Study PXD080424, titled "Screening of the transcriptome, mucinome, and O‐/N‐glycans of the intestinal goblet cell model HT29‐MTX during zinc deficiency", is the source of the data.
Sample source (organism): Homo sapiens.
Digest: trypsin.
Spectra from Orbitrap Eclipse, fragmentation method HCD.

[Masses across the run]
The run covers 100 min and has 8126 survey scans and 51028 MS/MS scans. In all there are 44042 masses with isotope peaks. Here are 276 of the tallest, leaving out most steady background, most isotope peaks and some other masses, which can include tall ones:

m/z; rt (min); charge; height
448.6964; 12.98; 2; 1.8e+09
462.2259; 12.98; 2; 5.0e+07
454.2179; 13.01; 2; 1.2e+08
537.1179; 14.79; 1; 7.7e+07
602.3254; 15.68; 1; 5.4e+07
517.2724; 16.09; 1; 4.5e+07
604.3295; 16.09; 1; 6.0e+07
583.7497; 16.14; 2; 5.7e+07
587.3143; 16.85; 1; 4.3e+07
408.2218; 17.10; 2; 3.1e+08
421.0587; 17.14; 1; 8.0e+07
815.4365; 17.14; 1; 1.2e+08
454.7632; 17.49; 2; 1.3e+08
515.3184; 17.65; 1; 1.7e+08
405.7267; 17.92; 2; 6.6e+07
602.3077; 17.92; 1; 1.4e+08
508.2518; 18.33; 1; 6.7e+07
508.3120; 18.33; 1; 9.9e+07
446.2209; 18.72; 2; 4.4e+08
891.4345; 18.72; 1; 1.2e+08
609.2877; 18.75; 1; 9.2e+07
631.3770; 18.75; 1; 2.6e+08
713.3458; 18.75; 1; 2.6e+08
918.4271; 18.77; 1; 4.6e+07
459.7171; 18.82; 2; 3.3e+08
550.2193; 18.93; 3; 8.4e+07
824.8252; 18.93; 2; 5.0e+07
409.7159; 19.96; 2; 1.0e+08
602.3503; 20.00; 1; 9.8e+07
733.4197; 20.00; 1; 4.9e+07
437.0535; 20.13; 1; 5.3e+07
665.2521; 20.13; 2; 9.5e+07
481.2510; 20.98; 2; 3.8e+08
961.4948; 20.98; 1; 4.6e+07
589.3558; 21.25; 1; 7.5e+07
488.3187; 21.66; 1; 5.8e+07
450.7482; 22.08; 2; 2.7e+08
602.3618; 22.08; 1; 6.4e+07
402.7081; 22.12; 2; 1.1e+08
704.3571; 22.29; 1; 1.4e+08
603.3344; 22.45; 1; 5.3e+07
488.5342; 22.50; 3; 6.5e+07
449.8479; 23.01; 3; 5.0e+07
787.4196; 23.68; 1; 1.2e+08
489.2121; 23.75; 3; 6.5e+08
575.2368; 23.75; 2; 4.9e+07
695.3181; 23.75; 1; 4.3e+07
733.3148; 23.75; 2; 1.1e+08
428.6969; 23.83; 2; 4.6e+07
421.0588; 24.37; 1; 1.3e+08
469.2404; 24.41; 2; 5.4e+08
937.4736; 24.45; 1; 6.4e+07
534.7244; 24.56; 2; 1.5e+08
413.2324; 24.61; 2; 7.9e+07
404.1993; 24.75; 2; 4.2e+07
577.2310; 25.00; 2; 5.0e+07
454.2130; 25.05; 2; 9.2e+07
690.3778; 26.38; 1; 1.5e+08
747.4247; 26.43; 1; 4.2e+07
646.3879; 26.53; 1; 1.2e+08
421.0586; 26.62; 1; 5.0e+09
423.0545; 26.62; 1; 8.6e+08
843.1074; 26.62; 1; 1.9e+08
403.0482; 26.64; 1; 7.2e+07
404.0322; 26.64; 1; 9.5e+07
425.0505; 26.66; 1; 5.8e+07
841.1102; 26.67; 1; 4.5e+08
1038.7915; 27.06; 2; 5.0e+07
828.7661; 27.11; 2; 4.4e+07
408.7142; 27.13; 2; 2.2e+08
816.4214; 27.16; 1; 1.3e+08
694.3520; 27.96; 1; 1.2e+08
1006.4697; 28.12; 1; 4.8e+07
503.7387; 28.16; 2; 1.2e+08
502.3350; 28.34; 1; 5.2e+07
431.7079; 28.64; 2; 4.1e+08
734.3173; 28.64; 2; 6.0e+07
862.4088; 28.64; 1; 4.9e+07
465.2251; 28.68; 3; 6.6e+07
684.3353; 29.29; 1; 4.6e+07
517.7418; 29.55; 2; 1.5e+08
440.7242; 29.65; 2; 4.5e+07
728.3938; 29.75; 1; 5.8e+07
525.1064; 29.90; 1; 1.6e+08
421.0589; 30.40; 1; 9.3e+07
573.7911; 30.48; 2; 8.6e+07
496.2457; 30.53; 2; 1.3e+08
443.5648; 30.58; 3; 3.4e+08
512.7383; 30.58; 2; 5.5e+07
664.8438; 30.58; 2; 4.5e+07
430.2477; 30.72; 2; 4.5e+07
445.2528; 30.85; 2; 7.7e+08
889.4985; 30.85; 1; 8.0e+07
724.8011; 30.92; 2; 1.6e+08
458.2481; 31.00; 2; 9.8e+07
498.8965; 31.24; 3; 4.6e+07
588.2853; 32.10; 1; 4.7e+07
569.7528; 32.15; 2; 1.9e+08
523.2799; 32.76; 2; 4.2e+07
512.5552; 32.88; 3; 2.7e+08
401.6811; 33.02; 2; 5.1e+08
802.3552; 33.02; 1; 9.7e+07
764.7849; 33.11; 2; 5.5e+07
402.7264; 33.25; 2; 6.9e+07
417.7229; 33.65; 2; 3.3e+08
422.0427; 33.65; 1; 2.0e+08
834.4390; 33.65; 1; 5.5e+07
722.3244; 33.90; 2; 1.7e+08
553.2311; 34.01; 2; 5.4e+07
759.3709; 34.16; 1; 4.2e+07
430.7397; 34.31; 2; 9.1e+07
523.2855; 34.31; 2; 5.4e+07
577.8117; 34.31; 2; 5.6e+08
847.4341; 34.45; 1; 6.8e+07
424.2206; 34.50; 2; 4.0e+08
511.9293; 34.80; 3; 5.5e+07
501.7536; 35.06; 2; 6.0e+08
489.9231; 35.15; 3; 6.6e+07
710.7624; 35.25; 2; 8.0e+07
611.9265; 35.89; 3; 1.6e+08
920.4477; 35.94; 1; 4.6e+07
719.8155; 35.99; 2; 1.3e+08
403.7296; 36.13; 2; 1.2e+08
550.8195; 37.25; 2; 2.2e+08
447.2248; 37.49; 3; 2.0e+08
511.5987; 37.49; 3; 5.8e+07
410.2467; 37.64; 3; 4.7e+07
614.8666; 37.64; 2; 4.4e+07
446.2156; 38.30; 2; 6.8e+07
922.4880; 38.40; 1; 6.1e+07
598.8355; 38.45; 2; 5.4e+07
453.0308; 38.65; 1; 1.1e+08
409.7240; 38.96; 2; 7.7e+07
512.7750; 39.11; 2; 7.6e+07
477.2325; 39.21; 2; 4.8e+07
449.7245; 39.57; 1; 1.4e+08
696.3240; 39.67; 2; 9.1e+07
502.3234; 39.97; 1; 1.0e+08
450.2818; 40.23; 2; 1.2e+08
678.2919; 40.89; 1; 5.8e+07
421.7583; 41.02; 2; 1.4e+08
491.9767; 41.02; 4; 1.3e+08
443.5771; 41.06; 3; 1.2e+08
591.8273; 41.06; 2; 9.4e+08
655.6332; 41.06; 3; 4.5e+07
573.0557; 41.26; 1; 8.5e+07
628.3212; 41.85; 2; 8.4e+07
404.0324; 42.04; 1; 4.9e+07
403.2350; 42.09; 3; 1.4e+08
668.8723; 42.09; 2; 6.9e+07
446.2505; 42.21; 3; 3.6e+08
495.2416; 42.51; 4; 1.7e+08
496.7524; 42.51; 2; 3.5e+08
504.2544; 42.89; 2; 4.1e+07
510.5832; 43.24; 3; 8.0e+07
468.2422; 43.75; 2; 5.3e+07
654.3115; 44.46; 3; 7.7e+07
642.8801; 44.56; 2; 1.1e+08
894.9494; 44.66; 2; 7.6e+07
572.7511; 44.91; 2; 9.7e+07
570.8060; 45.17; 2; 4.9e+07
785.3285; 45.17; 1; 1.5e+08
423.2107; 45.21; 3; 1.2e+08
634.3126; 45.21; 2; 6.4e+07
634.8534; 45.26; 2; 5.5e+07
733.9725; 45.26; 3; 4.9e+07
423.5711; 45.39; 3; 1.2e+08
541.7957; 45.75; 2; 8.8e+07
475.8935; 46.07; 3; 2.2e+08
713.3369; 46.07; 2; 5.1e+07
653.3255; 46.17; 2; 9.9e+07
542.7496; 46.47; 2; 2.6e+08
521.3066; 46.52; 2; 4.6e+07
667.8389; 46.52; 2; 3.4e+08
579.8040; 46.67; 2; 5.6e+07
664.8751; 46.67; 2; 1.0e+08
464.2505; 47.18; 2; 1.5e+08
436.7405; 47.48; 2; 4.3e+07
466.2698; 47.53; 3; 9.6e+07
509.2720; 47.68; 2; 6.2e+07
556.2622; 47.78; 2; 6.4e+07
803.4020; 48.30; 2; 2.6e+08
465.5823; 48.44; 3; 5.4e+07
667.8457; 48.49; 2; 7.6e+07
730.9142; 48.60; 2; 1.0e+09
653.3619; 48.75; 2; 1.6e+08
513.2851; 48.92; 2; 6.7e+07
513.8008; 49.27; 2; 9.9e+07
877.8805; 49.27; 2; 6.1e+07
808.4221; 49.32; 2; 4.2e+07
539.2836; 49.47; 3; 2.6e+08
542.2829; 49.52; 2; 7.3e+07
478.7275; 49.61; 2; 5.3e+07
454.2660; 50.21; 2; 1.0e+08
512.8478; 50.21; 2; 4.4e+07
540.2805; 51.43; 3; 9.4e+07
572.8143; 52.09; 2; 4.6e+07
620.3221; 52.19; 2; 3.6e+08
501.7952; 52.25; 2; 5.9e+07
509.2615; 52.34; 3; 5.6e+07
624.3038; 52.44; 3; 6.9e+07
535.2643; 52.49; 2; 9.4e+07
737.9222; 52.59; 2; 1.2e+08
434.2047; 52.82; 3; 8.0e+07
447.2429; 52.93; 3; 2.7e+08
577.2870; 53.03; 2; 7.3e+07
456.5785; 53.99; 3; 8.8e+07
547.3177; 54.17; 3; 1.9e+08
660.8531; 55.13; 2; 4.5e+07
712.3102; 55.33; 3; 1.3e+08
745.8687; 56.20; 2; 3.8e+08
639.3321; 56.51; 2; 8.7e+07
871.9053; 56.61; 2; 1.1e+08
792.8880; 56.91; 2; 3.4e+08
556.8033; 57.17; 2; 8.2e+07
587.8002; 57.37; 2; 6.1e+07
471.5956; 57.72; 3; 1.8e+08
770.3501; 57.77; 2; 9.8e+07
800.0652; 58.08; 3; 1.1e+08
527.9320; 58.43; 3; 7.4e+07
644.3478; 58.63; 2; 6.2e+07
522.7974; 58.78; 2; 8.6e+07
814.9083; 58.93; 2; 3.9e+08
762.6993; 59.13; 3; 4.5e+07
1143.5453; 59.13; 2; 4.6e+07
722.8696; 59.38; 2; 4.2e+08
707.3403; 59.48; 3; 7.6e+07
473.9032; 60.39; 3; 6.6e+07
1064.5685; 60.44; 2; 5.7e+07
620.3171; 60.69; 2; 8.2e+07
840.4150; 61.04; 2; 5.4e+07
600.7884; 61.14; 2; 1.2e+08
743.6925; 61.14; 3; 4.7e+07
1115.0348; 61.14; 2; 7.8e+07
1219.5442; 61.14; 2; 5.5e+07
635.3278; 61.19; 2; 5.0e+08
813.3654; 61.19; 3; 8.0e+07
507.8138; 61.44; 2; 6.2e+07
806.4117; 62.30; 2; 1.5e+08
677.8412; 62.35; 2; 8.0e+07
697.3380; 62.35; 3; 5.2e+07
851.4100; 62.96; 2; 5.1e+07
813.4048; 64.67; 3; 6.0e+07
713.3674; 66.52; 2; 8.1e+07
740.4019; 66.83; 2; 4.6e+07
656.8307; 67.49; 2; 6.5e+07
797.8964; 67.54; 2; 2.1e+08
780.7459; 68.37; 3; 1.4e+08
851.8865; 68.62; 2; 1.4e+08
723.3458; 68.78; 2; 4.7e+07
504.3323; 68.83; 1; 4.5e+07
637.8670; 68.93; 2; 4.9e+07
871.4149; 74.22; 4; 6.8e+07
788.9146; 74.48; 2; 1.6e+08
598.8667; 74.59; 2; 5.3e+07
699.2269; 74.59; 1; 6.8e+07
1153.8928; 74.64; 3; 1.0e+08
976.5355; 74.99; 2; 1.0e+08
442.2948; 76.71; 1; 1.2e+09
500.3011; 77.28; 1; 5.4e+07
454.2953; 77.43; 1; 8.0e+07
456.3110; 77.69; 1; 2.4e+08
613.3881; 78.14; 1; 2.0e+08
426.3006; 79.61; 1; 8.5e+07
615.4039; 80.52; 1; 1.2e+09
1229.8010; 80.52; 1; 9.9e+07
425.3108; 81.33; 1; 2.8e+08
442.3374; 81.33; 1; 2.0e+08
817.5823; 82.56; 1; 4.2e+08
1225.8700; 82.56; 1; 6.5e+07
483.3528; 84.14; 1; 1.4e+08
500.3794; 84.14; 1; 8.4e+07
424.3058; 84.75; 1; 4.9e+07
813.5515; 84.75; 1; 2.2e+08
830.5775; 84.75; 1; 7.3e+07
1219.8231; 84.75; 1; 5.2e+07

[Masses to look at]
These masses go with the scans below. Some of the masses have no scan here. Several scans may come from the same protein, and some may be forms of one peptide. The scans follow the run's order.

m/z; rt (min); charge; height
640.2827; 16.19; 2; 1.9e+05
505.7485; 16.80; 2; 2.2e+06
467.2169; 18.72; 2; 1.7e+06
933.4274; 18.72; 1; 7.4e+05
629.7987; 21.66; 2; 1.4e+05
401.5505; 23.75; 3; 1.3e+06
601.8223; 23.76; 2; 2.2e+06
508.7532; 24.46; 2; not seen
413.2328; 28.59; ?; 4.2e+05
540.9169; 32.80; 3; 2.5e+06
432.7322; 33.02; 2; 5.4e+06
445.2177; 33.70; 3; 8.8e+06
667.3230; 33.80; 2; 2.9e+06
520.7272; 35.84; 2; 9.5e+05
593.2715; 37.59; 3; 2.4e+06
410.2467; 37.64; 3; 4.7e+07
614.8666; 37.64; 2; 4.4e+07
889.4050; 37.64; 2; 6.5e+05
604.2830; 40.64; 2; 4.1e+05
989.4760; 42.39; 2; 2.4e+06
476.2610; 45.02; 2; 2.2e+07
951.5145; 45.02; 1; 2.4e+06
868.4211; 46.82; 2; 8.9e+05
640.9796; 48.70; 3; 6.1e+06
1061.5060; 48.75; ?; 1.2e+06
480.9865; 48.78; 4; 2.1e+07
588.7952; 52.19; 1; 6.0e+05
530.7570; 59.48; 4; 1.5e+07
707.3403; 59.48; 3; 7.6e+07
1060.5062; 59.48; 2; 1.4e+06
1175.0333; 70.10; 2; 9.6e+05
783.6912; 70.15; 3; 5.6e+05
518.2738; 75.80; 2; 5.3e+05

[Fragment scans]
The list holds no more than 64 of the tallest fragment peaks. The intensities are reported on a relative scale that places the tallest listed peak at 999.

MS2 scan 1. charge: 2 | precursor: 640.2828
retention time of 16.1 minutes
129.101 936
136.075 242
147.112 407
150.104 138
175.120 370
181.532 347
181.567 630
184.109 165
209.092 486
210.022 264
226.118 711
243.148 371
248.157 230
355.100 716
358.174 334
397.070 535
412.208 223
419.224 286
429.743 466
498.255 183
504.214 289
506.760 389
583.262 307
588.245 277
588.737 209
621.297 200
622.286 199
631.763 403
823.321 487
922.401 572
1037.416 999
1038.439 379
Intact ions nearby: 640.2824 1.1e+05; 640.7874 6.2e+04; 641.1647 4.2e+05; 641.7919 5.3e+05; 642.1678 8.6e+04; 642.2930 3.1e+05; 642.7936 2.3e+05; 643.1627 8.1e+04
Annotated peaks:
* 147.11 = y1+ +K
* 248.16 = y2+ +T
* 419.22 = y4+ +GN
* 823.32 = y7+ +C(cam)DE
* 922.40 = y8+ +V
* 1037.42 = y9+ +D
* 583.26 = y10++ +K
* 243.15 = b2+ +NK
* 358.17 = b3+ +D
* 129.10 = y1-H2O+
* 226.12 = b2-NH3+
* 631.76 = precursor-NH3++
Top hit: NKDVC(cam)DEGNTK
Estimated confidence: 99%
From: Vitamin D-binding protein (GC, Q3MHN5, Bos taurus), a common contaminant

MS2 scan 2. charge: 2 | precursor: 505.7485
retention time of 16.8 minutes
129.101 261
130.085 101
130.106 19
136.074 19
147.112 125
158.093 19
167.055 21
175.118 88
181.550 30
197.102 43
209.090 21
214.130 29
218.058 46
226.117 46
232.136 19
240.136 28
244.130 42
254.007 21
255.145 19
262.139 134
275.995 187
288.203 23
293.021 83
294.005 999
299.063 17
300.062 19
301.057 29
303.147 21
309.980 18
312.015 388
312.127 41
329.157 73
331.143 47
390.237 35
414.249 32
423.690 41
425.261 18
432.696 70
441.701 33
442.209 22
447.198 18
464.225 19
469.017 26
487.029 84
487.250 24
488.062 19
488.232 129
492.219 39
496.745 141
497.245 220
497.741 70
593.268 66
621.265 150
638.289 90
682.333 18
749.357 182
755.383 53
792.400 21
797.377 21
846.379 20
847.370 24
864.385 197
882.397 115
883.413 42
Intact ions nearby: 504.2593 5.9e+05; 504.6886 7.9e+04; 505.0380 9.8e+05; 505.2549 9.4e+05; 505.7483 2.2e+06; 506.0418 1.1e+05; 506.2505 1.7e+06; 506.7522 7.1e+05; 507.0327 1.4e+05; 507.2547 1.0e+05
Annotated peaks:
* 147.11 = y1+ +K
* 262.14 = y2+ +D
* 390.24 = y3+ +K
* 682.33 = y5+ +YE
* 797.38 = y6+ +D
* 214.13 = b2+ +GR
* 329.16 = b3+ +D
* 492.22 = b4+ +Y
* 621.27 = b5+ +E
* 749.36 = b6+ +K
* 864.39 = b7+ +D
* 432.70 = b7++
* 129.10 = y1-H2O+
* 130.09 = y1-NH3+
* 244.13 = y2-H2O+
* 197.10 = b2-NH3+
* 312.13 = b3-NH3+
* 846.38 = b7-H2O+
* 423.69 = b7-H2O++
* 464.23 = a4+
* 593.27 = a5+
* 496.75 = precursor-H2O++
* 136.07 = Imm-Y
* 130.11 = y1-H2O+ M+1
Top hit: GRDYEKDK
Estimated confidence: 99%
From: Vitamin D-binding protein (GC, Q3MHN5, Bos taurus), a common contaminant

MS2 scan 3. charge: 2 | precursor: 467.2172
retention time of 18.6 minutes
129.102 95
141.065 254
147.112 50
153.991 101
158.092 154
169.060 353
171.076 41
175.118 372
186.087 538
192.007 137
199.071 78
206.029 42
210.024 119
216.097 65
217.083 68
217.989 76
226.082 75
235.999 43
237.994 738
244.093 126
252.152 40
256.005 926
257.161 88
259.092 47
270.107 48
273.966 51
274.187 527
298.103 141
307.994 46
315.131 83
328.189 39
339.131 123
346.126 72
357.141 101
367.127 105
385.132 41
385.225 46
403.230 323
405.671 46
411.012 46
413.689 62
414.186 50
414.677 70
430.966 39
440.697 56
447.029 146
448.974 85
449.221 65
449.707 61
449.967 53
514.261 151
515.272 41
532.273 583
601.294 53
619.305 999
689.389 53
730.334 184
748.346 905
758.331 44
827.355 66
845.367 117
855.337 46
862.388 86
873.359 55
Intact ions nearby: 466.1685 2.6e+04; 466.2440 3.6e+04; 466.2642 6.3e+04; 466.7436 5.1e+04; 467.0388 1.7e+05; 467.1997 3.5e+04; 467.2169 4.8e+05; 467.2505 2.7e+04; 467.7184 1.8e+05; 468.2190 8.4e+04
Annotated peaks:
* 175.12 = y1+ +R
* 274.19 = y2+ +V
* 403.23 = y3+ +E
* 532.27 = y4+ +E
* 619.31 = y5+ +S
* 748.35 = y6+ +E
* 862.39 = y7+ +N
* 186.09 = b2+ +AN
* 315.13 = b3+ +E
* 257.16 = y2-NH3+
* 514.26 = y4-H2O+
* 601.29 = y5-H2O+
* 730.33 = y6-H2O+
* 845.37 = y7-NH3+
* 169.06 = b2-NH3+
* 298.10 = b3-NH3+
* 385.13 = b4-NH3+
* 158.09 = a2+
* 199.07 = internal ES-H2O
* 216.10 = internal NE-CO
* 217.08 = internal ES
* 226.08 = internal NE-H2O
* 244.09 = internal NE
* 259.09 = internal EE
* 346.13 = internal ESE
Top hit: ANESEEVR
Estimated confidence: 99%
From: Calpain small subunit 1 (CAPNS1, P04632)

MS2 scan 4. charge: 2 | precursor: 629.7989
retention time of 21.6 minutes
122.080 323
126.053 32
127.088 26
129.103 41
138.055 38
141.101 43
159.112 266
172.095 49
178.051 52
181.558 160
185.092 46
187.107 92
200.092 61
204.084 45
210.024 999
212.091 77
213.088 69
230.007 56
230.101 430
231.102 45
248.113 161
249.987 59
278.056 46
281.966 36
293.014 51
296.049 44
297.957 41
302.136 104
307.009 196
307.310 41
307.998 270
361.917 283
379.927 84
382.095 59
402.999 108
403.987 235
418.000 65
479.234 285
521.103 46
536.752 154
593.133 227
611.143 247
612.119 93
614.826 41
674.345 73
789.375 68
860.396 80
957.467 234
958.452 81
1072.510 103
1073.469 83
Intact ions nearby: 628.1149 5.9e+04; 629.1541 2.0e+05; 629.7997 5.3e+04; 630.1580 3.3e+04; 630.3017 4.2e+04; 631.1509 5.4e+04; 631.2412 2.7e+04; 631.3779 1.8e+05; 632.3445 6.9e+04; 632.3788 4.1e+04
Annotated peaks:
* 674.35 = y6+
* 789.38 = y7+ +D
* 860.40 = y8+ +A
* 957.47 = y9+ +P
* 479.23 = y9++
* 1072.51 = y10+ +D
* 536.75 = y10++
* 187.11 = b2+ +SV
* 302.14 = b3+ +D
* 129.10 = y1-H2O+
* 159.11 = a2+
Top hit: SVDPADSTTTHK
Estimated confidence: 90%
From: Mucin-like protein 3 (MUCL3, Q3MIW9)

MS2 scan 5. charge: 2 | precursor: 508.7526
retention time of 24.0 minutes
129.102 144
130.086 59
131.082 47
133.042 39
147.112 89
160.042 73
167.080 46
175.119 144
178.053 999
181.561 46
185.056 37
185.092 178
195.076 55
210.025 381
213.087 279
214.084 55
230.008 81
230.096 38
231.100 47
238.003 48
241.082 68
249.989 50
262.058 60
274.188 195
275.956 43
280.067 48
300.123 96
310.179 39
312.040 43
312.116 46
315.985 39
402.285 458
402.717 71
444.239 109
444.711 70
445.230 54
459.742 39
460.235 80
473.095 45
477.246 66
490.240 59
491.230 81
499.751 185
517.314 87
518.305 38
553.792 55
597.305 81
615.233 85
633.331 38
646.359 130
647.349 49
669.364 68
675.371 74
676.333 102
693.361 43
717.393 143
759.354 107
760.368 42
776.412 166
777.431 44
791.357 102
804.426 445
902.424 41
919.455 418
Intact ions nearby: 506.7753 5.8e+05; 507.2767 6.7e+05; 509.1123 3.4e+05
Annotated peaks:
* 147.11 = y1+ +K
* 402.29 = y3+ +VR
* 517.31 = y4+ +D
* 646.36 = y5+ +E
* 717.39 = y6+ +A
* 804.43 = y7+ +S
* 402.72 = y7++
* 919.46 = y8+ +D
* 460.24 = y8++
* 213.09 = b2+ +PD
* 300.12 = b3+ +S
* 615.23 = b6+ +AED
* 129.10 = y1-H2O+
* 130.09 = y1-NH3+
* 902.42 = y8-NH3+
* 195.08 = b2-H2O+
* 185.09 = a2+
* 499.75 = precursor-H2O++
Top hit: PDSAEDVRK
Estimated confidence: 99%
From: Alpha-2-HS-glycoprotein (AHSG, P12763, Bos taurus), a common contaminant

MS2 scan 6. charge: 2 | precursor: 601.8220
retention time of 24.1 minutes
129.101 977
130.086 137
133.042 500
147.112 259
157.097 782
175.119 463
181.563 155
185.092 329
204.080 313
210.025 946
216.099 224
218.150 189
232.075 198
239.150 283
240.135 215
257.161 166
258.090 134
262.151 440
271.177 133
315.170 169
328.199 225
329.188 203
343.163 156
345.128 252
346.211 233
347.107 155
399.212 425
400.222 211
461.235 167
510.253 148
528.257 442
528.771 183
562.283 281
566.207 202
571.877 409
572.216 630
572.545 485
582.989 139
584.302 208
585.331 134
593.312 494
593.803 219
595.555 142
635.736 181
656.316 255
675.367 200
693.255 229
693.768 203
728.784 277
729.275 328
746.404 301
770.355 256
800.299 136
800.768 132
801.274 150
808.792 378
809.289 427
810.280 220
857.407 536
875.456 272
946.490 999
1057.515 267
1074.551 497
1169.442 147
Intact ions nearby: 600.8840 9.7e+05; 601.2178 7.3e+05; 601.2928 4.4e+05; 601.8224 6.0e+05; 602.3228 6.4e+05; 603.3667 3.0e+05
Annotated peaks:
* 175.12 = y1+ +R
* 262.15 = y2+ +S
* 746.40 = y6+
* 875.46 = y7+ +E
* 946.49 = y8+ +A
* 1074.55 = y9+ +Q
* 257.16 = b2+ +KQ
* 328.20 = b3+ +A
* 1057.52 = y9-NH3+
* 528.77 = y9-H2O++
* 239.15 = b2-H2O+
* 240.14 = b2-NH3+
* 593.31 = precursor-NH3++
Top hit: KQAEILQ(deam)ESR
Estimated confidence: 90%
From: Tubulin-specific chaperone A (TBCA, O75347)

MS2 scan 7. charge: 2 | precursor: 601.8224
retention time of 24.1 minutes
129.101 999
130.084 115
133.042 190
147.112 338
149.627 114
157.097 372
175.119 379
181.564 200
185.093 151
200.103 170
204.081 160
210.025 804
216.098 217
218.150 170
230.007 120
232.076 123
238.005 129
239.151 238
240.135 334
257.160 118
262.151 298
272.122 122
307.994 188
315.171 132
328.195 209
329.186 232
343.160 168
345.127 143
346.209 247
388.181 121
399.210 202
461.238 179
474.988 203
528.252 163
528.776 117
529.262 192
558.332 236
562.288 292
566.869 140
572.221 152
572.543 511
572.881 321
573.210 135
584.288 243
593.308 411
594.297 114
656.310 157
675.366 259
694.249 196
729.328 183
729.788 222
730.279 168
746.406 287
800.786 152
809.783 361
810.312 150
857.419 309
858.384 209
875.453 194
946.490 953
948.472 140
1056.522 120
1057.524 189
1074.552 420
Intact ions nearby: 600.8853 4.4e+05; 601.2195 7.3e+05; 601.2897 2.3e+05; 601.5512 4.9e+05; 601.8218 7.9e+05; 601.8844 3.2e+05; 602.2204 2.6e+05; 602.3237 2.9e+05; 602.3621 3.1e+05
Same precursor as scan 6 and at about the same time. Shared peaks include that scan's b2+, b3+, y1+, y2+, y6+, y7+, y8+ and y9+.
Annotated peaks:
* 175.12 = y1+ +R
* 262.15 = y2+ +S
* 746.41 = y6+
* 875.45 = y7+ +E
* 946.49 = y8+ +A
* 1074.55 = y9+ +Q
* 257.16 = b2+ +KQ
* 328.20 = b3+ +A
* 857.42 = y7-H2O+
* 1056.52 = y9-H2O+
* 1057.52 = y9-NH3+
* 528.78 = y9-H2O++
* 529.26 = y9-NH3++
* 239.15 = b2-H2O+
* 240.14 = b2-NH3+
* 593.31 = precursor-NH3++
Top hit: KQAEILQ(deam)ESR
Estimated confidence: 95%
From: Tubulin-specific chaperone A (TBCA, O75347)

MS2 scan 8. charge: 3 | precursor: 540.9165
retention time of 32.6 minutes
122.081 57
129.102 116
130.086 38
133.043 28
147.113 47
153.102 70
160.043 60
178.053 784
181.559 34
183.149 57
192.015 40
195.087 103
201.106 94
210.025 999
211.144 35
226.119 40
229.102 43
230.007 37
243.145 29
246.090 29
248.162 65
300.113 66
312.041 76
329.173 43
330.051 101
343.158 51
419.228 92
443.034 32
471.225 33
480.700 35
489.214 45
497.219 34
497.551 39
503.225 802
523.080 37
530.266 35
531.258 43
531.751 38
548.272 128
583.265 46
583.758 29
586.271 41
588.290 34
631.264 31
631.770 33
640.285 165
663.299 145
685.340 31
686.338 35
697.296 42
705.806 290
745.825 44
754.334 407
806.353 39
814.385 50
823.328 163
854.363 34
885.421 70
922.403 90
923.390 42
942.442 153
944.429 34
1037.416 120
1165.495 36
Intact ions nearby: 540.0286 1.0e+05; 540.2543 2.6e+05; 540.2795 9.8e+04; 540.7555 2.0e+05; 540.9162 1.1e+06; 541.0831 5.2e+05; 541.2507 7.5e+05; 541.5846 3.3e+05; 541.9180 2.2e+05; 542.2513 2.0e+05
Compared with scan 1, the neutral mass is about 341.18 Da heavier. The peaks in common include scan 1's y1+, y2+, y4+, y7+, y8+, y9+ and y10++.
Annotated peaks:
* 147.11 = y1+ +K
* 248.16 = y2+ +T
* 419.23 = y4+ +GN
* 548.27 = y5+ +E
* 663.30 = y6+ +D
* 823.33 = y7+ +C(cam)
* 922.40 = y8+ +V
* 1037.42 = y9+ +D
* 583.27 = y10++ +K
* 640.29 = y11++ +N
* 705.81 = y12++ +M
* 754.33 = y13++ +P
* 503.23 = y13+++
* 211.14 = b2+ +LP
* 129.10 = y1-H2O+
* 130.09 = y1-NH3+
* 530.27 = y5-H2O+
* 631.77 = y11-NH3++
* 697.30 = y12-NH3++
* 745.83 = y13-NH3++
* 183.15 = a2+
* 489.21 = internal MNKD
* 586.27 = internal PMNKD
* 685.34 = internal PMNKDV
* 133.04 = Imm-C(cam)
Top hit: LPMNKDVC(cam)DEGNTK
Estimated confidence: 99%
From: Vitamin D-binding protein (GC, Q3MHN5, Bos taurus), a common contaminant

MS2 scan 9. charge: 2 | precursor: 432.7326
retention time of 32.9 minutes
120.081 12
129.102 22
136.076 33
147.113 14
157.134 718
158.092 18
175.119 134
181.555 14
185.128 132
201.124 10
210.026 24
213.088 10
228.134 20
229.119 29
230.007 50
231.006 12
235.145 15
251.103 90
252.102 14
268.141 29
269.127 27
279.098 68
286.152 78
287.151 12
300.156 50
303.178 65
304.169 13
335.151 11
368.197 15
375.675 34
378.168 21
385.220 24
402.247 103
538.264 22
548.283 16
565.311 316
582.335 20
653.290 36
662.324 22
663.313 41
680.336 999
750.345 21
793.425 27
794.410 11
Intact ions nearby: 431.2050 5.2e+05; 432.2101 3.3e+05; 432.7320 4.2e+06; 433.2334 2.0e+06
Annotated peaks:
* 175.12 = y1+ +R
* 303.18 = y2+ +Q
* 402.25 = y3+ +V
* 565.31 = y4+ +Y
* 680.34 = y5+ +D
* 793.43 = y6+ +I
* 185.13 = b2+ +AI
* 300.16 = b3+ +D
* 158.09 = y1-NH3+
* 286.15 = y2-NH3+
* 385.22 = y3-NH3+
* 548.28 = y4-NH3+
* 662.32 = y5-H2O+
* 663.31 = y5-NH3+
* 157.13 = a2+
* 201.12 = internal ID-CO
* 228.13 = internal VQ
* 229.12 = internal ID
* 251.10 = internal DY-CO
* 279.10 = internal DY
* 378.17 = internal DYV
* 136.08 = Imm-Y
Top hit: AIDYVQR
Estimated confidence: 99%
From: Tetraspanin-3 (TSPAN3, O60637)

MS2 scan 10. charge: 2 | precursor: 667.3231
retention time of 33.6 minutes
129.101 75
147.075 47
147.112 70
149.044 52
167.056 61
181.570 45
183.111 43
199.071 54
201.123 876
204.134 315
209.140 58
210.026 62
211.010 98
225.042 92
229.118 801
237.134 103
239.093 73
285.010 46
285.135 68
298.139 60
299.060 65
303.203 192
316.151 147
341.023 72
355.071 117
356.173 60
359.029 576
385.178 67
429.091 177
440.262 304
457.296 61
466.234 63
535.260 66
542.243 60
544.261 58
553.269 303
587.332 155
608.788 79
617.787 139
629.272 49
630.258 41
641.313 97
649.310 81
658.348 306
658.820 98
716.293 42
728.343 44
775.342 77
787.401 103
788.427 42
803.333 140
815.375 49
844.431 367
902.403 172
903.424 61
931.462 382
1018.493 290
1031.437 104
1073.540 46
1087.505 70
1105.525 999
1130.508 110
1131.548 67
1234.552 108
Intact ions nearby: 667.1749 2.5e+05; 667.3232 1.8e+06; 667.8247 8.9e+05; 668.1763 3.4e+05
Annotated peaks:
* 147.11 = y1+ +K
* 204.13 = y2+ +G
* 303.20 = y3+ +V
* 440.26 = y4+ +H
* 587.33 = y5+ +F
* 787.40 = y7+ +EA
* 844.43 = y8+ +G
* 931.46 = y9+ +S
* 466.23 = y9++
* 1018.49 = y10+ +S
* 1105.53 = y11+ +S
* 553.27 = y11++
* 617.79 = y12++ +E
* 229.12 = b2+ +VE
* 316.15 = b3+ +S
* 1031.44 = b10+
* 1130.51 = b11+ +V
* 129.10 = y1-H2O+
* 1087.51 = y11-H2O+
* 544.26 = y11-H2O++
* 608.79 = y12-H2O++
* 298.14 = b3-H2O+
* 201.12 = a2+
* 209.14 = internal HV-CO
* 237.13 = internal HV
* 285.14 = internal FH
* 356.17 = internal AFH
Top hit: VESSSGEAFHVGK
Estimated confidence: 99%
From: Alpha-2-HS-glycoprotein (AHSG, P12763, Bos taurus), a common contaminant

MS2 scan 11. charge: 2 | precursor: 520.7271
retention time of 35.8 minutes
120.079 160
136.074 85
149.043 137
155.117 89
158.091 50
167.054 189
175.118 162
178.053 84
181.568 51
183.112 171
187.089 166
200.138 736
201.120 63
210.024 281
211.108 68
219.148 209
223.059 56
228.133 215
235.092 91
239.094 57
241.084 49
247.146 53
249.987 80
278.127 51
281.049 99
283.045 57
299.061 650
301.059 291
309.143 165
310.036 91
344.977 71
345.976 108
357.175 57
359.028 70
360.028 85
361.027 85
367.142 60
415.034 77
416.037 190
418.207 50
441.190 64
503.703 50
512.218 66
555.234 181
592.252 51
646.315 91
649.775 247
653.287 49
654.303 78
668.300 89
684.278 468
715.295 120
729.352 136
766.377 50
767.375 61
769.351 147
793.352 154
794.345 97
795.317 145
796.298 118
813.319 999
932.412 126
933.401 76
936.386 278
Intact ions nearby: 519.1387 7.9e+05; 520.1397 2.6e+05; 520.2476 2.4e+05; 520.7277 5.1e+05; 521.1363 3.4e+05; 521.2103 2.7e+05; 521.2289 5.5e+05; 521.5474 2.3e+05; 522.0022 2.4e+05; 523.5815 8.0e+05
Annotated peaks:
* 175.12 = y1+ +R
* 278.13 = y2+ +C
* 441.19 = y3+ +Y
* 555.23 = y4+ +N
* 684.28 = y5+ +E
* 357.18 = b3+ +DLQ
* 158.09 = y1-NH3+
* 795.32 = y6-NH3+
* 211.11 = b2-H2O+
* 201.12 = a2+
* 512.22 = precursor-NH3++
* 136.07 = Imm-Y
Top hit: DLQENYCR
Estimated confidence: 99%
From: Hepatocyte growth factor (HGF, P14210)

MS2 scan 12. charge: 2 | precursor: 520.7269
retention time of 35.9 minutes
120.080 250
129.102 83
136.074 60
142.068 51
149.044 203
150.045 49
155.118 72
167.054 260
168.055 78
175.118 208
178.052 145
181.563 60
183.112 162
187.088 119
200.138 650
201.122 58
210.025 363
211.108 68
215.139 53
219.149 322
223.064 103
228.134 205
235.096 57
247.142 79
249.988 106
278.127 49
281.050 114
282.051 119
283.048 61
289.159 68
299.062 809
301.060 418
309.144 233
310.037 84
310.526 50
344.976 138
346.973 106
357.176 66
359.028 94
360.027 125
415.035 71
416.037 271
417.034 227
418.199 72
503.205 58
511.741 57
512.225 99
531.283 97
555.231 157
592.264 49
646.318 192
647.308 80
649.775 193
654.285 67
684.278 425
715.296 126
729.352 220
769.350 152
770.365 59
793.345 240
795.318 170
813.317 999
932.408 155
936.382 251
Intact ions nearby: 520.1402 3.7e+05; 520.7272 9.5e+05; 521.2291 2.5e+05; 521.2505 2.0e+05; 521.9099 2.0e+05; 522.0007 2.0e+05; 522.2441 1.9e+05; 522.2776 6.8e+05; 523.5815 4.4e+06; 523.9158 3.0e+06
The same precursor as scan 11 and at about the same time. The peaks in common include scan 11's b3+, y1+, y2+, y4+ and y5+.
Annotated peaks:
* 175.12 = y1+ +R
* 278.13 = y2+ +C
* 555.23 = y4+ +NY
* 684.28 = y5+ +E
* 357.18 = b3+ +DLQ
* 211.11 = b2-H2O+
* 201.12 = a2+
* 136.07 = Imm-Y
Top hit: DLQENYCR
Estimated confidence: 55%
Could also be: something else 45%
From: Hepatocyte growth factor (HGF, P14210), if the peptide is right

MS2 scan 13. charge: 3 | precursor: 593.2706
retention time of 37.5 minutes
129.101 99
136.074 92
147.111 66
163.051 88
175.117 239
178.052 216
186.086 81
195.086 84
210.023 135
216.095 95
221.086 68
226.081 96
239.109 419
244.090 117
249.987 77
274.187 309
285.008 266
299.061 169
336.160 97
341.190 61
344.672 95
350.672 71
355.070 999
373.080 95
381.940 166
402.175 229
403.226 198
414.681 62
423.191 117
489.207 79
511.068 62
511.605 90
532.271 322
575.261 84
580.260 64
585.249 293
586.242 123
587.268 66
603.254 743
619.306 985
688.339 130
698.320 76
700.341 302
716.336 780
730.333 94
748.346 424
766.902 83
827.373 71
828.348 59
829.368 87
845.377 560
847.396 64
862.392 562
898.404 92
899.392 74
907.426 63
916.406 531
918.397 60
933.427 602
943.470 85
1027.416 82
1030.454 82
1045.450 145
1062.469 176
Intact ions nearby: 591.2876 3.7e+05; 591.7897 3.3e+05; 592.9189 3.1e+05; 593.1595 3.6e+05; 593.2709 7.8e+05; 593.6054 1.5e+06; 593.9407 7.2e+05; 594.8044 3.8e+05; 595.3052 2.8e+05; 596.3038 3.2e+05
Relative to scan 3, the neutral mass is about 844.37 Da heavier. The peaks in common include that scan's y1+, y2+, y3+, y4+, y5+, y6+ and y7+. Shifted by that mass: scan 3's b2+ to 1030.45 (b9+ here).
Annotated peaks:
* 175.12 = y1+ +R
* 274.19 = y2+ +V
* 403.23 = y3+ +E
* 532.27 = y4+ +E
* 619.31 = y5+ +S
* 748.35 = y6+ +E
* 862.39 = y7+ +N
* 933.43 = y8+ +A
* 1062.47 = y9+ +E
* 402.18 = b3+ +THY
* 489.21 = b4+ +S
* 603.25 = b5+ +N
* 716.34 = b6+ +I
* 845.38 = b7+ +E
* 423.19 = b7++
* 916.41 = b8+ +A
* 1030.45 = b9+ +N
* 580.26 = b10++ +E
* 730.33 = y6-H2O+
* 1045.45 = y9-NH3+
* 585.25 = b5-H2O+
* 698.32 = b6-H2O+
* 827.37 = b7-H2O+
* 828.35 = b7-NH3+
* 414.68 = b7-NH3++
* 898.40 = b8-H2O+
* 899.39 = b8-NH3+
* 688.34 = a6+
* 587.27 = precursor-H2O+++
* 186.09 = internal AN
* 216.10 = internal NE-CO
* 226.08 = internal NE-H2O
* 244.09 = internal NE
* 136.07 = Imm-Y
Top hit: THYSNIEANESEEVR
Estimated confidence: 99%
From: Calpain small subunit 1 (CAPNS1, P04632)

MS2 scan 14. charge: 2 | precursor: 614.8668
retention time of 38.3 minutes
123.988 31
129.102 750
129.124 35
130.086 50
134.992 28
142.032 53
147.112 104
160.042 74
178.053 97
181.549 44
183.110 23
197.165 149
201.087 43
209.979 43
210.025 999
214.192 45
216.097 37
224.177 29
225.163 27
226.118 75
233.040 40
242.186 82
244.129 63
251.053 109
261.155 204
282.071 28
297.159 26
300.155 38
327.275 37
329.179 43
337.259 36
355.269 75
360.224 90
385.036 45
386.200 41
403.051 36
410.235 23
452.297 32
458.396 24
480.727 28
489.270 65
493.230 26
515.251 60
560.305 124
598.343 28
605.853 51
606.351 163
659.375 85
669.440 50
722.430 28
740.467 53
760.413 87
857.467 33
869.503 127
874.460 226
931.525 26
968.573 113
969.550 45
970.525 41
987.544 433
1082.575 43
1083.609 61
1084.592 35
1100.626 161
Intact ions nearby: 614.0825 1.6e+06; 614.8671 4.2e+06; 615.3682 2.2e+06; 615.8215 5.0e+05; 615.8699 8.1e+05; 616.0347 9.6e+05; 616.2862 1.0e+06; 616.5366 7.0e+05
Annotated peaks:
* 147.11 = y1+ +K
* 560.31 = y5+
* 760.41 = y7+ +LS
* 874.46 = y8+ +N
* 987.54 = y9+ +L
* 1100.63 = y10+ +I
* 242.19 = b2+ +KI
* 355.27 = b3+ +L
* 129.10 = y1-H2O+
* 130.09 = y1-NH3+
* 970.53 = y9-NH3+
* 1083.61 = y10-NH3+
* 224.18 = b2-H2O+
* 225.16 = b2-NH3+
* 337.26 = b3-H2O+
* 214.19 = a2+
* 327.28 = a3+
* 605.85 = precursor-H2O++
* 606.35 = precursor-NH3++
Top hit: KILNLSGNELK
Estimated confidence: 99%
From: Nuclear RNA export factor 1 (NXF1, Q9UBU9)

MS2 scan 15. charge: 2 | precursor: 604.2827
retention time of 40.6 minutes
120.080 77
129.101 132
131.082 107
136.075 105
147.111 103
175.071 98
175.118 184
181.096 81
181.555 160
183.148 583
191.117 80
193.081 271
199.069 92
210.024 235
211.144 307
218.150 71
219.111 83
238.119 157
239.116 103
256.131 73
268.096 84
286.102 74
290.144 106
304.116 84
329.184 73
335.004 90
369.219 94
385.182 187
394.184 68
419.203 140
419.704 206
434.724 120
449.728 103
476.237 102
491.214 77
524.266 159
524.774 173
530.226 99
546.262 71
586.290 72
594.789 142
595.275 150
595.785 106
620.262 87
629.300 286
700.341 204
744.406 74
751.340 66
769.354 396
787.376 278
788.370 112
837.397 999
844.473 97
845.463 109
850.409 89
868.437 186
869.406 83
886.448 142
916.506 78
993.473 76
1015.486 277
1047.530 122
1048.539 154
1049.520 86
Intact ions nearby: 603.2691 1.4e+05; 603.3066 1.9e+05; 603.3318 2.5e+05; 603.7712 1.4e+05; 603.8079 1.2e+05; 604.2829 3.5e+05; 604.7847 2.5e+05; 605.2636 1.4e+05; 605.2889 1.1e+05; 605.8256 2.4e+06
Annotated peaks:
* 193.08 = y2+ +SS
* 239.12 = b2+ +HT
* 530.23 = b5+ +FSG
* 629.30 = b6+ +V
* 700.34 = b7+ +A
* 787.38 = b8+ +S
* 394.18 = b8++
* 886.45 = b9+ +V
* 1015.49 = b10+ +E
* 175.07 = y2-H2O+
* 304.12 = y3-H2O+
* 769.35 = b8-H2O+
* 385.18 = b8-H2O++
* 868.44 = b9-H2O+
* 434.72 = b9-H2O++
* 595.28 = precursor-H2O++
* 120.08 = Imm-F
Top hit: HTFSGVASVESS
Estimated confidence: 99%
From: Alpha-2-HS-glycoprotein (AHSG, P12763, Bos taurus), a common contaminant

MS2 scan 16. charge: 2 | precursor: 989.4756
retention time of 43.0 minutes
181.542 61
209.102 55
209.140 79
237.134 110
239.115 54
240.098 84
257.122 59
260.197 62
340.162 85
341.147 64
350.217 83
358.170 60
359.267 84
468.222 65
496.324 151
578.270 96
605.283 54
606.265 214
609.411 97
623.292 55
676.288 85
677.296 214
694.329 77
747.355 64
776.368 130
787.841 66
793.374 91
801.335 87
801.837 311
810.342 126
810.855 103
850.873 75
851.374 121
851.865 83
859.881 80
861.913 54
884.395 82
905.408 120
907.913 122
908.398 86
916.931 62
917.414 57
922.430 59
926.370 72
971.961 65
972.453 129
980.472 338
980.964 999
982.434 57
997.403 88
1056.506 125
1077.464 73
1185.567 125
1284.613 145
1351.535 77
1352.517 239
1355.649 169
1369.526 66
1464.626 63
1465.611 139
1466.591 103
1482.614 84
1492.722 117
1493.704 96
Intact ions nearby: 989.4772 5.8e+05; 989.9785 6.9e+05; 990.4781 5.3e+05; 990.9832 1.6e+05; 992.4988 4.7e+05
Annotated peaks:
* 260.20 = y2+ +LK
* 359.27 = y3+ +V
* 496.32 = y4+ +H
* 609.41 = y5+ +I
* 1056.51 = y9+
* 1185.57 = y10+ +E
* 1284.61 = y11+ +V
* 1355.65 = y12+ +A
* 1492.72 = y13+ +H
* 257.12 = b2+ +QQ
* 358.17 = b3+ +T
* 623.29 = b5+ +QH
* 694.33 = b6+ +A
* 922.43 = b8+ +VE
* 1369.53 = b12+
* 1482.61 = b13+ +I
* 810.34 = b14++ +H
* 859.88 = b15++ +V
* 916.93 = y16-NH3++
* 239.12 = b2-H2O+
* 240.10 = b2-NH3+
* 340.16 = b3-H2O+
* 341.15 = b3-NH3+
* 468.22 = b4-H2O+
* 605.28 = b5-H2O+
* 606.27 = b5-NH3+
* 677.30 = b6-NH3+
* 776.37 = b7-NH3+
* 905.41 = b8-NH3+
* 1077.46 = b10-NH3+
* 1351.54 = b12-H2O+
* 1352.52 = b12-NH3+
* 1464.63 = b13-H2O+
* 1465.61 = b13-NH3+
* 801.34 = b14-H2O++
* 801.84 = b14-NH3++
* 850.87 = b15-H2O++
* 851.37 = b15-NH3++
* 907.91 = b16-NH3++
* 980.47 = precursor-H2O++
* 980.96 = precursor-NH3++
* 209.10 = internal HA
* 209.14 = internal HV-CO
* 237.13 = internal HV
* 350.22 = internal IHV
Top hit: QQTQHAVEGDC(cam)DIHVLK
Estimated confidence: 99%
From: Alpha-2-HS-glycoprotein (AHSG, P12763, Bos taurus), a common contaminant

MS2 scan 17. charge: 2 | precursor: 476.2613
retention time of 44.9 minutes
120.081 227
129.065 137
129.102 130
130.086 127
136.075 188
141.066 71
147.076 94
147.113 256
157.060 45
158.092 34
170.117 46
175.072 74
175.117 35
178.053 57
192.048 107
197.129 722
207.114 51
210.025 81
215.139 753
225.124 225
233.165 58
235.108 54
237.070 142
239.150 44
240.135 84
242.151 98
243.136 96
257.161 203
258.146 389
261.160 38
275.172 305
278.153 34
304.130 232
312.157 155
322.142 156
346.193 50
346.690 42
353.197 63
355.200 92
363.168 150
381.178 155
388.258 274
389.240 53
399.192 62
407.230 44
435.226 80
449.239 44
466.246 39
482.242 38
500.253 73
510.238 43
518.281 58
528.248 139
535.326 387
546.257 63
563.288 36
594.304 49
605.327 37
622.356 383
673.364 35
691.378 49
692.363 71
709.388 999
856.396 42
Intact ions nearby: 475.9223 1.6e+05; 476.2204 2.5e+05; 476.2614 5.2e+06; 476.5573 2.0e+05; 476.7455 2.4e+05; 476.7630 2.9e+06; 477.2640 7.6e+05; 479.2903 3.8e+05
Annotated peaks:
* 147.11 = y1+ +K
* 275.17 = y2+ +Q
* 388.26 = y3+ +I
* 535.33 = y4+ +F
* 622.36 = y5+ +S
* 709.39 = y6+ +S
* 355.20 = y6++
* 243.14 = b2+ +EL
* 129.10 = y1-H2O+
* 130.09 = y1-NH3+
* 257.16 = y2-H2O+
* 258.15 = y2-NH3+
* 605.33 = y5-NH3+
* 691.38 = y6-H2O+
* 692.36 = y6-NH3+
* 346.19 = y6-H2O++
* 346.69 = y6-NH3++
* 225.12 = b2-H2O+
* 312.16 = b3-H2O+
* 399.19 = b4-H2O+
* 546.26 = b5-H2O+
* 215.14 = a2+
* 147.08 = internal SS-CO
* 157.06 = internal SS-H2O
* 175.07 = internal SS
* 207.11 = internal SF-CO
* 233.17 = internal FI-CO
* 235.11 = internal SF
* 242.15 = internal IQ
* 261.16 = internal FI
* 304.13 = internal SSF-H2O
* 322.14 = internal SSF
* 435.23 = internal LSSF
* 120.08 = Imm-F
Top hit: ELSSFIQK
Estimated confidence: 99%
From: Vitamin D-binding protein (GC, Q3MHN5, Bos taurus), a common contaminant

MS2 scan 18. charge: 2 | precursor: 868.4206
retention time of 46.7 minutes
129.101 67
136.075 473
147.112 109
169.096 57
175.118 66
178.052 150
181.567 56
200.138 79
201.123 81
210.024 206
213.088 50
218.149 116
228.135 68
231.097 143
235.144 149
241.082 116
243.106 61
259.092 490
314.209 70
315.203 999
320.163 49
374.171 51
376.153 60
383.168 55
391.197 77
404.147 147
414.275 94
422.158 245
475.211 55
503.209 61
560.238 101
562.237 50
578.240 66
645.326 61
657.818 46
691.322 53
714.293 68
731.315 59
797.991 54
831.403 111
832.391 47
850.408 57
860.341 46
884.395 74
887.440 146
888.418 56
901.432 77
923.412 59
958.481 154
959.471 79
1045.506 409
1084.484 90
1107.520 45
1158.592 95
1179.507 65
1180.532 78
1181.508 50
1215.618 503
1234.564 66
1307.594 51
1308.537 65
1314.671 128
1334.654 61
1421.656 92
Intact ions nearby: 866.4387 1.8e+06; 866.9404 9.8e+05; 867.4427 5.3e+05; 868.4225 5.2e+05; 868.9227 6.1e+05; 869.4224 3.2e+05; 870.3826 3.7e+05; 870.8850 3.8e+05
Annotated peaks:
* 147.11 = y1+ +K
* 218.15 = y2+ +A
* 315.20 = y3+ +P
* 414.28 = y4+ +V
* 645.33 = y6+ +C(cam)A
* 887.44 = y8+ +NQ
* 958.48 = y9+ +A
* 1045.51 = y10+ +S
* 1158.59 = y11+ +L
* 1215.62 = y12+ +G
* 1314.67 = y13+ +V
* 259.09 = b2+ +EE
* 422.16 = b3+ +Y
* 578.24 = b5+ +VG
* 691.32 = b6+ +L
* 1421.66 = b13+
* 129.10 = y1-H2O+
* 200.14 = y2-H2O+
* 201.12 = y2-NH3+
* 241.08 = b2-H2O+
* 404.15 = b3-H2O+
* 503.21 = b4-H2O+
* 560.24 = b5-H2O+
* 831.40 = b8-H2O+
* 231.10 = a2+
* 169.10 = internal PA
* 243.11 = internal NQ
* 136.08 = Imm-Y
Top hit: EEYVGLSANQC(cam)AVPAK
Estimated confidence: 99%
From: Trefoil factor 3 (TFF3, Q07654)

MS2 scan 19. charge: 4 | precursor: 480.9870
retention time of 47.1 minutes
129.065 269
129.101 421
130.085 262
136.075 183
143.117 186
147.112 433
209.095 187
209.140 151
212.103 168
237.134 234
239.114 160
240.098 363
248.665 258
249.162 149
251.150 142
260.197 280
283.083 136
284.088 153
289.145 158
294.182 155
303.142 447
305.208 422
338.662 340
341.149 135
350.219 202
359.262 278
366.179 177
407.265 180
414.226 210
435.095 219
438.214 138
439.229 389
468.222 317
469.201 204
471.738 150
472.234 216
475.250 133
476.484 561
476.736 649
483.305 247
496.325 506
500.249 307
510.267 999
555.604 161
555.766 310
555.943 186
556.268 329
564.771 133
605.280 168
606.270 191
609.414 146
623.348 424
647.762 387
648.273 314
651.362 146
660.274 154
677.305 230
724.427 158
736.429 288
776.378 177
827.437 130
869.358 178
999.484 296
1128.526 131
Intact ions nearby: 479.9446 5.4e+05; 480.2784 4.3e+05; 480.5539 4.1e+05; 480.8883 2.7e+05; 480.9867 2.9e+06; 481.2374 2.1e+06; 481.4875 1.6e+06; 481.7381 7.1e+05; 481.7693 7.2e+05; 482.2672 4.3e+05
Relative to scan 16, the neutral mass is about 57.02 Da lighter. Recurring here: that scan's y2+, y3+, y4+ and y5+. Moved by the same mass: scan 16's y9+ to 999.48, y10+ to 1128.53.
Annotated peaks:
* 147.11 = y1+ +K
* 260.20 = y2+ +L
* 359.26 = y3+ +V
* 496.33 = y4+ +H
* 248.67 = y4++
* 609.41 = y5+ +I
* 305.21 = y5++
* 724.43 = y6+ +D
* 827.44 = y7+ +C
* 414.23 = y7++
* 471.74 = y8++ +D
* 999.48 = y9+ +G
* 500.25 = y9++
* 1128.53 = y10+ +E
* 564.77 = y10++
* 555.60 = y15+++
* 129.10 = y1-H2O+
* 130.09 = y1-NH3+
* 555.77 = y10-H2O++
* 556.27 = y10-NH3++
* 239.11 = b2-H2O+
* 240.10 = b2-NH3+
* 341.15 = b3-NH3+
* 468.22 = b4-H2O+
* 469.20 = b4-NH3+
* 605.28 = b5-H2O+
* 606.27 = b5-NH3+
* 303.14 = b5-H2O++
* 677.31 = b6-NH3+
* 338.66 = b6-H2O++
* 776.38 = b7-NH3+
* 647.76 = b12-H2O++
* 476.48 = precursor-H2O++++
* 476.74 = precursor-NH3++++
* 209.14 = internal HV-CO
* 237.13 = internal HV
* 251.15 = internal IH
* 350.22 = internal IHV
* 366.18 = internal DIH
* 555.94 = y15+++ M+1
Top hit: QQTQHAVEGDCDIHVLK
Estimated confidence: 99%
From: Alpha-2-HS-glycoprotein (AHSG, P12763, Bos taurus), a common contaminant

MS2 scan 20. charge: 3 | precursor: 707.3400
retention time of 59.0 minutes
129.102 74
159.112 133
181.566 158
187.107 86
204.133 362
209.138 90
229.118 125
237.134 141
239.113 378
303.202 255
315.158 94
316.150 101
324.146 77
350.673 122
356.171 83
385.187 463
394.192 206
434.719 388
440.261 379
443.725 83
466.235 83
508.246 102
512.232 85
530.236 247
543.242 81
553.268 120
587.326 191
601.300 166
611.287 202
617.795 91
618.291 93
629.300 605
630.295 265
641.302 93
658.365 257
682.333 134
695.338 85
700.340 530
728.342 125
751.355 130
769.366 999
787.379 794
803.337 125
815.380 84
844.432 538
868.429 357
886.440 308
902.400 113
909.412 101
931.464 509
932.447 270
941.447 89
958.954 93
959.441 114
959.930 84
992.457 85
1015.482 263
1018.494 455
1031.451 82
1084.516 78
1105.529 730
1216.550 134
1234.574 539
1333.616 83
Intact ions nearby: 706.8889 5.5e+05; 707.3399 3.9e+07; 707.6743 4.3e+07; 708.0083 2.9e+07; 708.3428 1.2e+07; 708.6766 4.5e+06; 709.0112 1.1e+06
Compared with scan 10, this peptide measures about 786.37 Da heavier. Shared peaks include scan 10's y5+, y8+, y9+, y9++, y10+, y11+, y11++ and y12++. Shifted by that mass: that scan's b2+ to 1015.48 (b10+ here).
Annotated peaks:
* 204.13 = y2+ +GK
* 303.20 = y3+ +V
* 440.26 = y4+ +H
* 587.33 = y5+ +F
* 658.37 = y6+ +A
* 844.43 = y8+ +GE
* 931.46 = y9+ +S
* 466.24 = y9++
* 1018.49 = y10+ +S
* 1105.53 = y11+ +S
* 553.27 = y11++
* 1234.57 = y12+ +E
* 617.80 = y12++
* 941.45 = y19++
* 239.11 = b2+ +HT
* 530.24 = b5+ +FSG
* 629.30 = b6+ +V
* 315.16 = b6++
* 700.34 = b7+ +A
* 350.67 = b7++
* 787.38 = b8+ +S
* 394.19 = b8++
* 886.44 = b9+ +V
* 443.73 = b9++
* 1015.48 = b10+ +E
* 508.25 = b10++
* 1333.62 = b14+
* 909.41 = b18++
* 958.95 = b19++ +V
* 129.10 = y1-H2O+
* 187.11 = y2-NH3+
* 1216.55 = y12-H2O+
* 932.45 = y19-H2O++
* 512.23 = b5-H2O+
* 611.29 = b6-H2O+
* 682.33 = b7-H2O+
* 769.37 = b8-H2O+
* 385.19 = b8-H2O++
* 868.43 = b9-H2O+
* 434.72 = b9-H2O++
* 1084.52 = b11-H2O+
* 209.14 = internal HV-CO
* 229.12 = internal VE
* 237.13 = internal HV
* 316.15 = internal SVE
* 356.17 = internal AFH
* 618.29 = y12++ M+1
Top hit: HTFSGVASVESSSGEAFHVGK
Estimated confidence: 99%
From: Alpha-2-HS-glycoprotein (AHSG, P12763, Bos taurus), a common contaminant

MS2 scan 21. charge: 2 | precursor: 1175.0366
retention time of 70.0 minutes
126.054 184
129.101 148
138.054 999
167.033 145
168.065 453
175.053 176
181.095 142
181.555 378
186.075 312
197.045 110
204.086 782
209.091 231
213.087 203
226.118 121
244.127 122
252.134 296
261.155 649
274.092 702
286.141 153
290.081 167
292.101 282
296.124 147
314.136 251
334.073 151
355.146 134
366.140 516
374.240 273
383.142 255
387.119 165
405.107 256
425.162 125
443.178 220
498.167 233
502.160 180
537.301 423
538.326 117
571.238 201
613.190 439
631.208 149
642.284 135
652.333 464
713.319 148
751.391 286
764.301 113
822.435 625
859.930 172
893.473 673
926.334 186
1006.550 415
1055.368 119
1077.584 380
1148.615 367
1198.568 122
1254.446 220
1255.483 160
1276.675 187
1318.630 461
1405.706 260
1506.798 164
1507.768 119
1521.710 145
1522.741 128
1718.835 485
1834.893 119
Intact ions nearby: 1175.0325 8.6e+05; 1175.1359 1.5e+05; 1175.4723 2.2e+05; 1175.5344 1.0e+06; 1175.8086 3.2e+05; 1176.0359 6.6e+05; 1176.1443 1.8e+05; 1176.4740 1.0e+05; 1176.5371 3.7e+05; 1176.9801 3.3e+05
Annotated peaks:
* 261.16 = y2+ +NK
* 374.24 = y3+ +I
* 537.30 = y4+ +Y
* 652.33 = y5+ +D
* 751.39 = y6+ +V
* 822.44 = y7+ +A
* 893.47 = y8+ +A
* 1006.55 = y9+ +L
* 1077.58 = y10+ +A
* 1148.62 = y11+ +A
* 1276.68 = y12+ +Q
* 1405.71 = y13+ +E
* 1506.80 = y14+ +T
* 1718.84 = y16+ +PD
* 859.93 = y16++
* 631.21 = b6+
* 129.10 = y1-H2O+
* 244.13 = y2-NH3+
* 209.09 = b2-H2O+
* 383.14 = b4-H2O+
* 498.17 = b5-H2O+
* 613.19 = b6-H2O+
* 926.33 = b9-H2O+
* 1055.37 = b10-H2O+
* 1254.45 = b12-H2O+
* 175.05 = internal AC
* 213.09 = internal DP
* 286.14 = internal AVD
* 290.08 = internal ACD
* 296.12 = internal PDT-H2O
* 314.14 = internal PDT
* 405.11 = internal ACDD
* 443.18 = internal PDTE
* 502.16 = internal PACDD
Top hit: EPACDDPDTEQAALAAVDYINK
Estimated confidence: 99%
From: Alpha-2-HS-glycoprotein (AHSG, P12763, Bos taurus), a common contaminant

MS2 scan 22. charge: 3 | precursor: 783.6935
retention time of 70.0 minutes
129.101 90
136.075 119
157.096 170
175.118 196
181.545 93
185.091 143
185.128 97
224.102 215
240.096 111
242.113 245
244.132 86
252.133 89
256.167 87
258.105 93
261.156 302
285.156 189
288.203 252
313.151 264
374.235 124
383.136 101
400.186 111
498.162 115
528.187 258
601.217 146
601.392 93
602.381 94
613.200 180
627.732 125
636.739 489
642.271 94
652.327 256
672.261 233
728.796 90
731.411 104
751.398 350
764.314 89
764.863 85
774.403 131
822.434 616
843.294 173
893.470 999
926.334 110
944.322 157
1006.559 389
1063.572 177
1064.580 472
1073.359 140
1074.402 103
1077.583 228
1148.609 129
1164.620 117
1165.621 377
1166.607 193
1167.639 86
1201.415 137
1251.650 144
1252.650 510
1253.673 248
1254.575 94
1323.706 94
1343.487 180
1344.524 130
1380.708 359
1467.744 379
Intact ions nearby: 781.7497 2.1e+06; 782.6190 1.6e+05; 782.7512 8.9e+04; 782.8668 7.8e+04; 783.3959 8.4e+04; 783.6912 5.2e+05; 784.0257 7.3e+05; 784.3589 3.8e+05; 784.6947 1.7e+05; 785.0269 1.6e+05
Same neutral mass as scan 21, in a different charge state and at about the same time. Recurring here: scan 21's y3+, y5+, y6+, y7+, y8+, y9+, y10+ and y11+.
Annotated peaks:
* 261.16 = y2+ +NK
* 374.24 = y3+ +I
* 652.33 = y5+ +DY
* 751.40 = y6+ +V
* 822.43 = y7+ +A
* 893.47 = y8+ +A
* 1006.56 = y9+ +L
* 1077.58 = y10+ +A
* 1148.61 = y11+ +A
* 843.29 = b8+
* 944.32 = b9+ +T
* 1073.36 = b10+ +E
* 1201.42 = b11+ +Q
* 1343.49 = b13+ +AA
* 129.10 = y1-H2O+
* 244.13 = y2-NH3+
* 383.14 = b4-H2O+
* 498.16 = b5-H2O+
* 613.20 = b6-H2O+
* 926.33 = b9-H2O+
* 642.27 = internal PDTEQA
* 136.08 = Imm-Y
Top hit: EPACDDPDTEQAALAAVDYINK
Estimated confidence: 99%
From: Alpha-2-HS-glycoprotein (AHSG, P12763, Bos taurus), a common contaminant

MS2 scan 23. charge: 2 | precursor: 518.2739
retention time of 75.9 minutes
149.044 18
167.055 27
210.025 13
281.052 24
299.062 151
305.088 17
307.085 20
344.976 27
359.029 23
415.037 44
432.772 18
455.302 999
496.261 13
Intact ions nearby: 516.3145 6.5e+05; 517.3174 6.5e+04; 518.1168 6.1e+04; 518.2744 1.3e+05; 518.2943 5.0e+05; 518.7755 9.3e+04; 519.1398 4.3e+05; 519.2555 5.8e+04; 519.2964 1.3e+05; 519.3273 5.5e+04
Annotated peaks: none
Top hit: unassigned

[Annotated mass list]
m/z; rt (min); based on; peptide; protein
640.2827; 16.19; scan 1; NKDVC(cam)DEGNTK; GC of Bos taurus, a contaminant
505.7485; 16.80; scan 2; GRDYEKDK; GC of Bos taurus, a contaminant
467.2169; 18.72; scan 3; ANESEEVR; CAPNS1
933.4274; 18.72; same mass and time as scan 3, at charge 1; ANESEEVR; CAPNS1
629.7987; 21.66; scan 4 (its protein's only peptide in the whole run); SVDPADSTTTHK; MUCL3 (rests on one peptide)
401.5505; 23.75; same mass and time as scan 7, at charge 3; KQAEILQ(deam)ESR; TBCA
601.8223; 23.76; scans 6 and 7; KQAEILQ(deam)ESR; TBCA
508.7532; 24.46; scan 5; PDSAEDVRK; AHSG of Bos taurus, a contaminant
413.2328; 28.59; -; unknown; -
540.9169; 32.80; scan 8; LPMNKDVC(cam)DEGNTK; GC of Bos taurus, a contaminant
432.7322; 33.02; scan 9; AIDYVQR; TSPAN3
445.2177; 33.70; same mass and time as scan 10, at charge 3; VESSSGEAFHVGK; AHSG of Bos taurus, a contaminant
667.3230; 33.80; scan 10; VESSSGEAFHVGK; AHSG of Bos taurus, a contaminant
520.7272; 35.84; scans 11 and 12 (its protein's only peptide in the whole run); DLQENYCR; HGF (rests on one peptide)
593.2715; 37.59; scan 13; THYSNIEANESEEVR; CAPNS1
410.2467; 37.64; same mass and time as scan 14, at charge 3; KILNLSGNELK; NXF1
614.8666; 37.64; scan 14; KILNLSGNELK; NXF1
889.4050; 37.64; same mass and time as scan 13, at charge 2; THYSNIEANESEEVR; CAPNS1
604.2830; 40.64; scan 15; HTFSGVASVESS; AHSG of Bos taurus, a contaminant
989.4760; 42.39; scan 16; QQTQHAVEGDC(cam)DIHVLK; AHSG of Bos taurus, a contaminant
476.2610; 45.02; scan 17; ELSSFIQK; GC of Bos taurus, a contaminant
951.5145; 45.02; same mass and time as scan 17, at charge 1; ELSSFIQK; GC of Bos taurus, a contaminant
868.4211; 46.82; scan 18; EEYVGLSANQC(cam)AVPAK; TFF3
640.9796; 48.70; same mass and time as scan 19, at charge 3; QQTQHAVEGDCDIHVLK; AHSG of Bos taurus, a contaminant
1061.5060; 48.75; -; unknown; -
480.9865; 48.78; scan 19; QQTQHAVEGDCDIHVLK; AHSG of Bos taurus, a contaminant
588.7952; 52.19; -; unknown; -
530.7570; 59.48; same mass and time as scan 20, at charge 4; HTFSGVASVESSSGEAFHVGK; AHSG of Bos taurus, a contaminant
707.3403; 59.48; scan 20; HTFSGVASVESSSGEAFHVGK; AHSG of Bos taurus, a contaminant
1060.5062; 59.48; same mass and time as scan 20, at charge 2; HTFSGVASVESSSGEAFHVGK; AHSG of Bos taurus, a contaminant
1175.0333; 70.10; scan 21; EPACDDPDTEQAALAAVDYINK; AHSG of Bos taurus, a contaminant
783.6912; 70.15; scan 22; EPACDDPDTEQAALAAVDYINK; AHSG of Bos taurus, a contaminant
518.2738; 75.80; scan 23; unknown; -

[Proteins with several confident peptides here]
- Scans 1, 2, 8 and 17: 4 peptides of Vitamin D-binding protein (GC, Q3MHN5, Bos taurus), a common contaminant. These scans cover residues 20-27, 327-340 and 394-401 of its 474 residues.
- Scans 3 and 13: 2 peptides of Calpain small subunit 1 (CAPNS1, P04632). These scans cover residues 85-99 of its 268 residues.
- Scans 5, 10, 15, 16, 19, 20, 21 and 22: 6 peptides of Alpha-2-HS-glycoprotein (AHSG, P12763, Bos taurus), a common contaminant. These scans cover residues 29-50, 104-120, 136-144 and 313-333 of its 359 residues.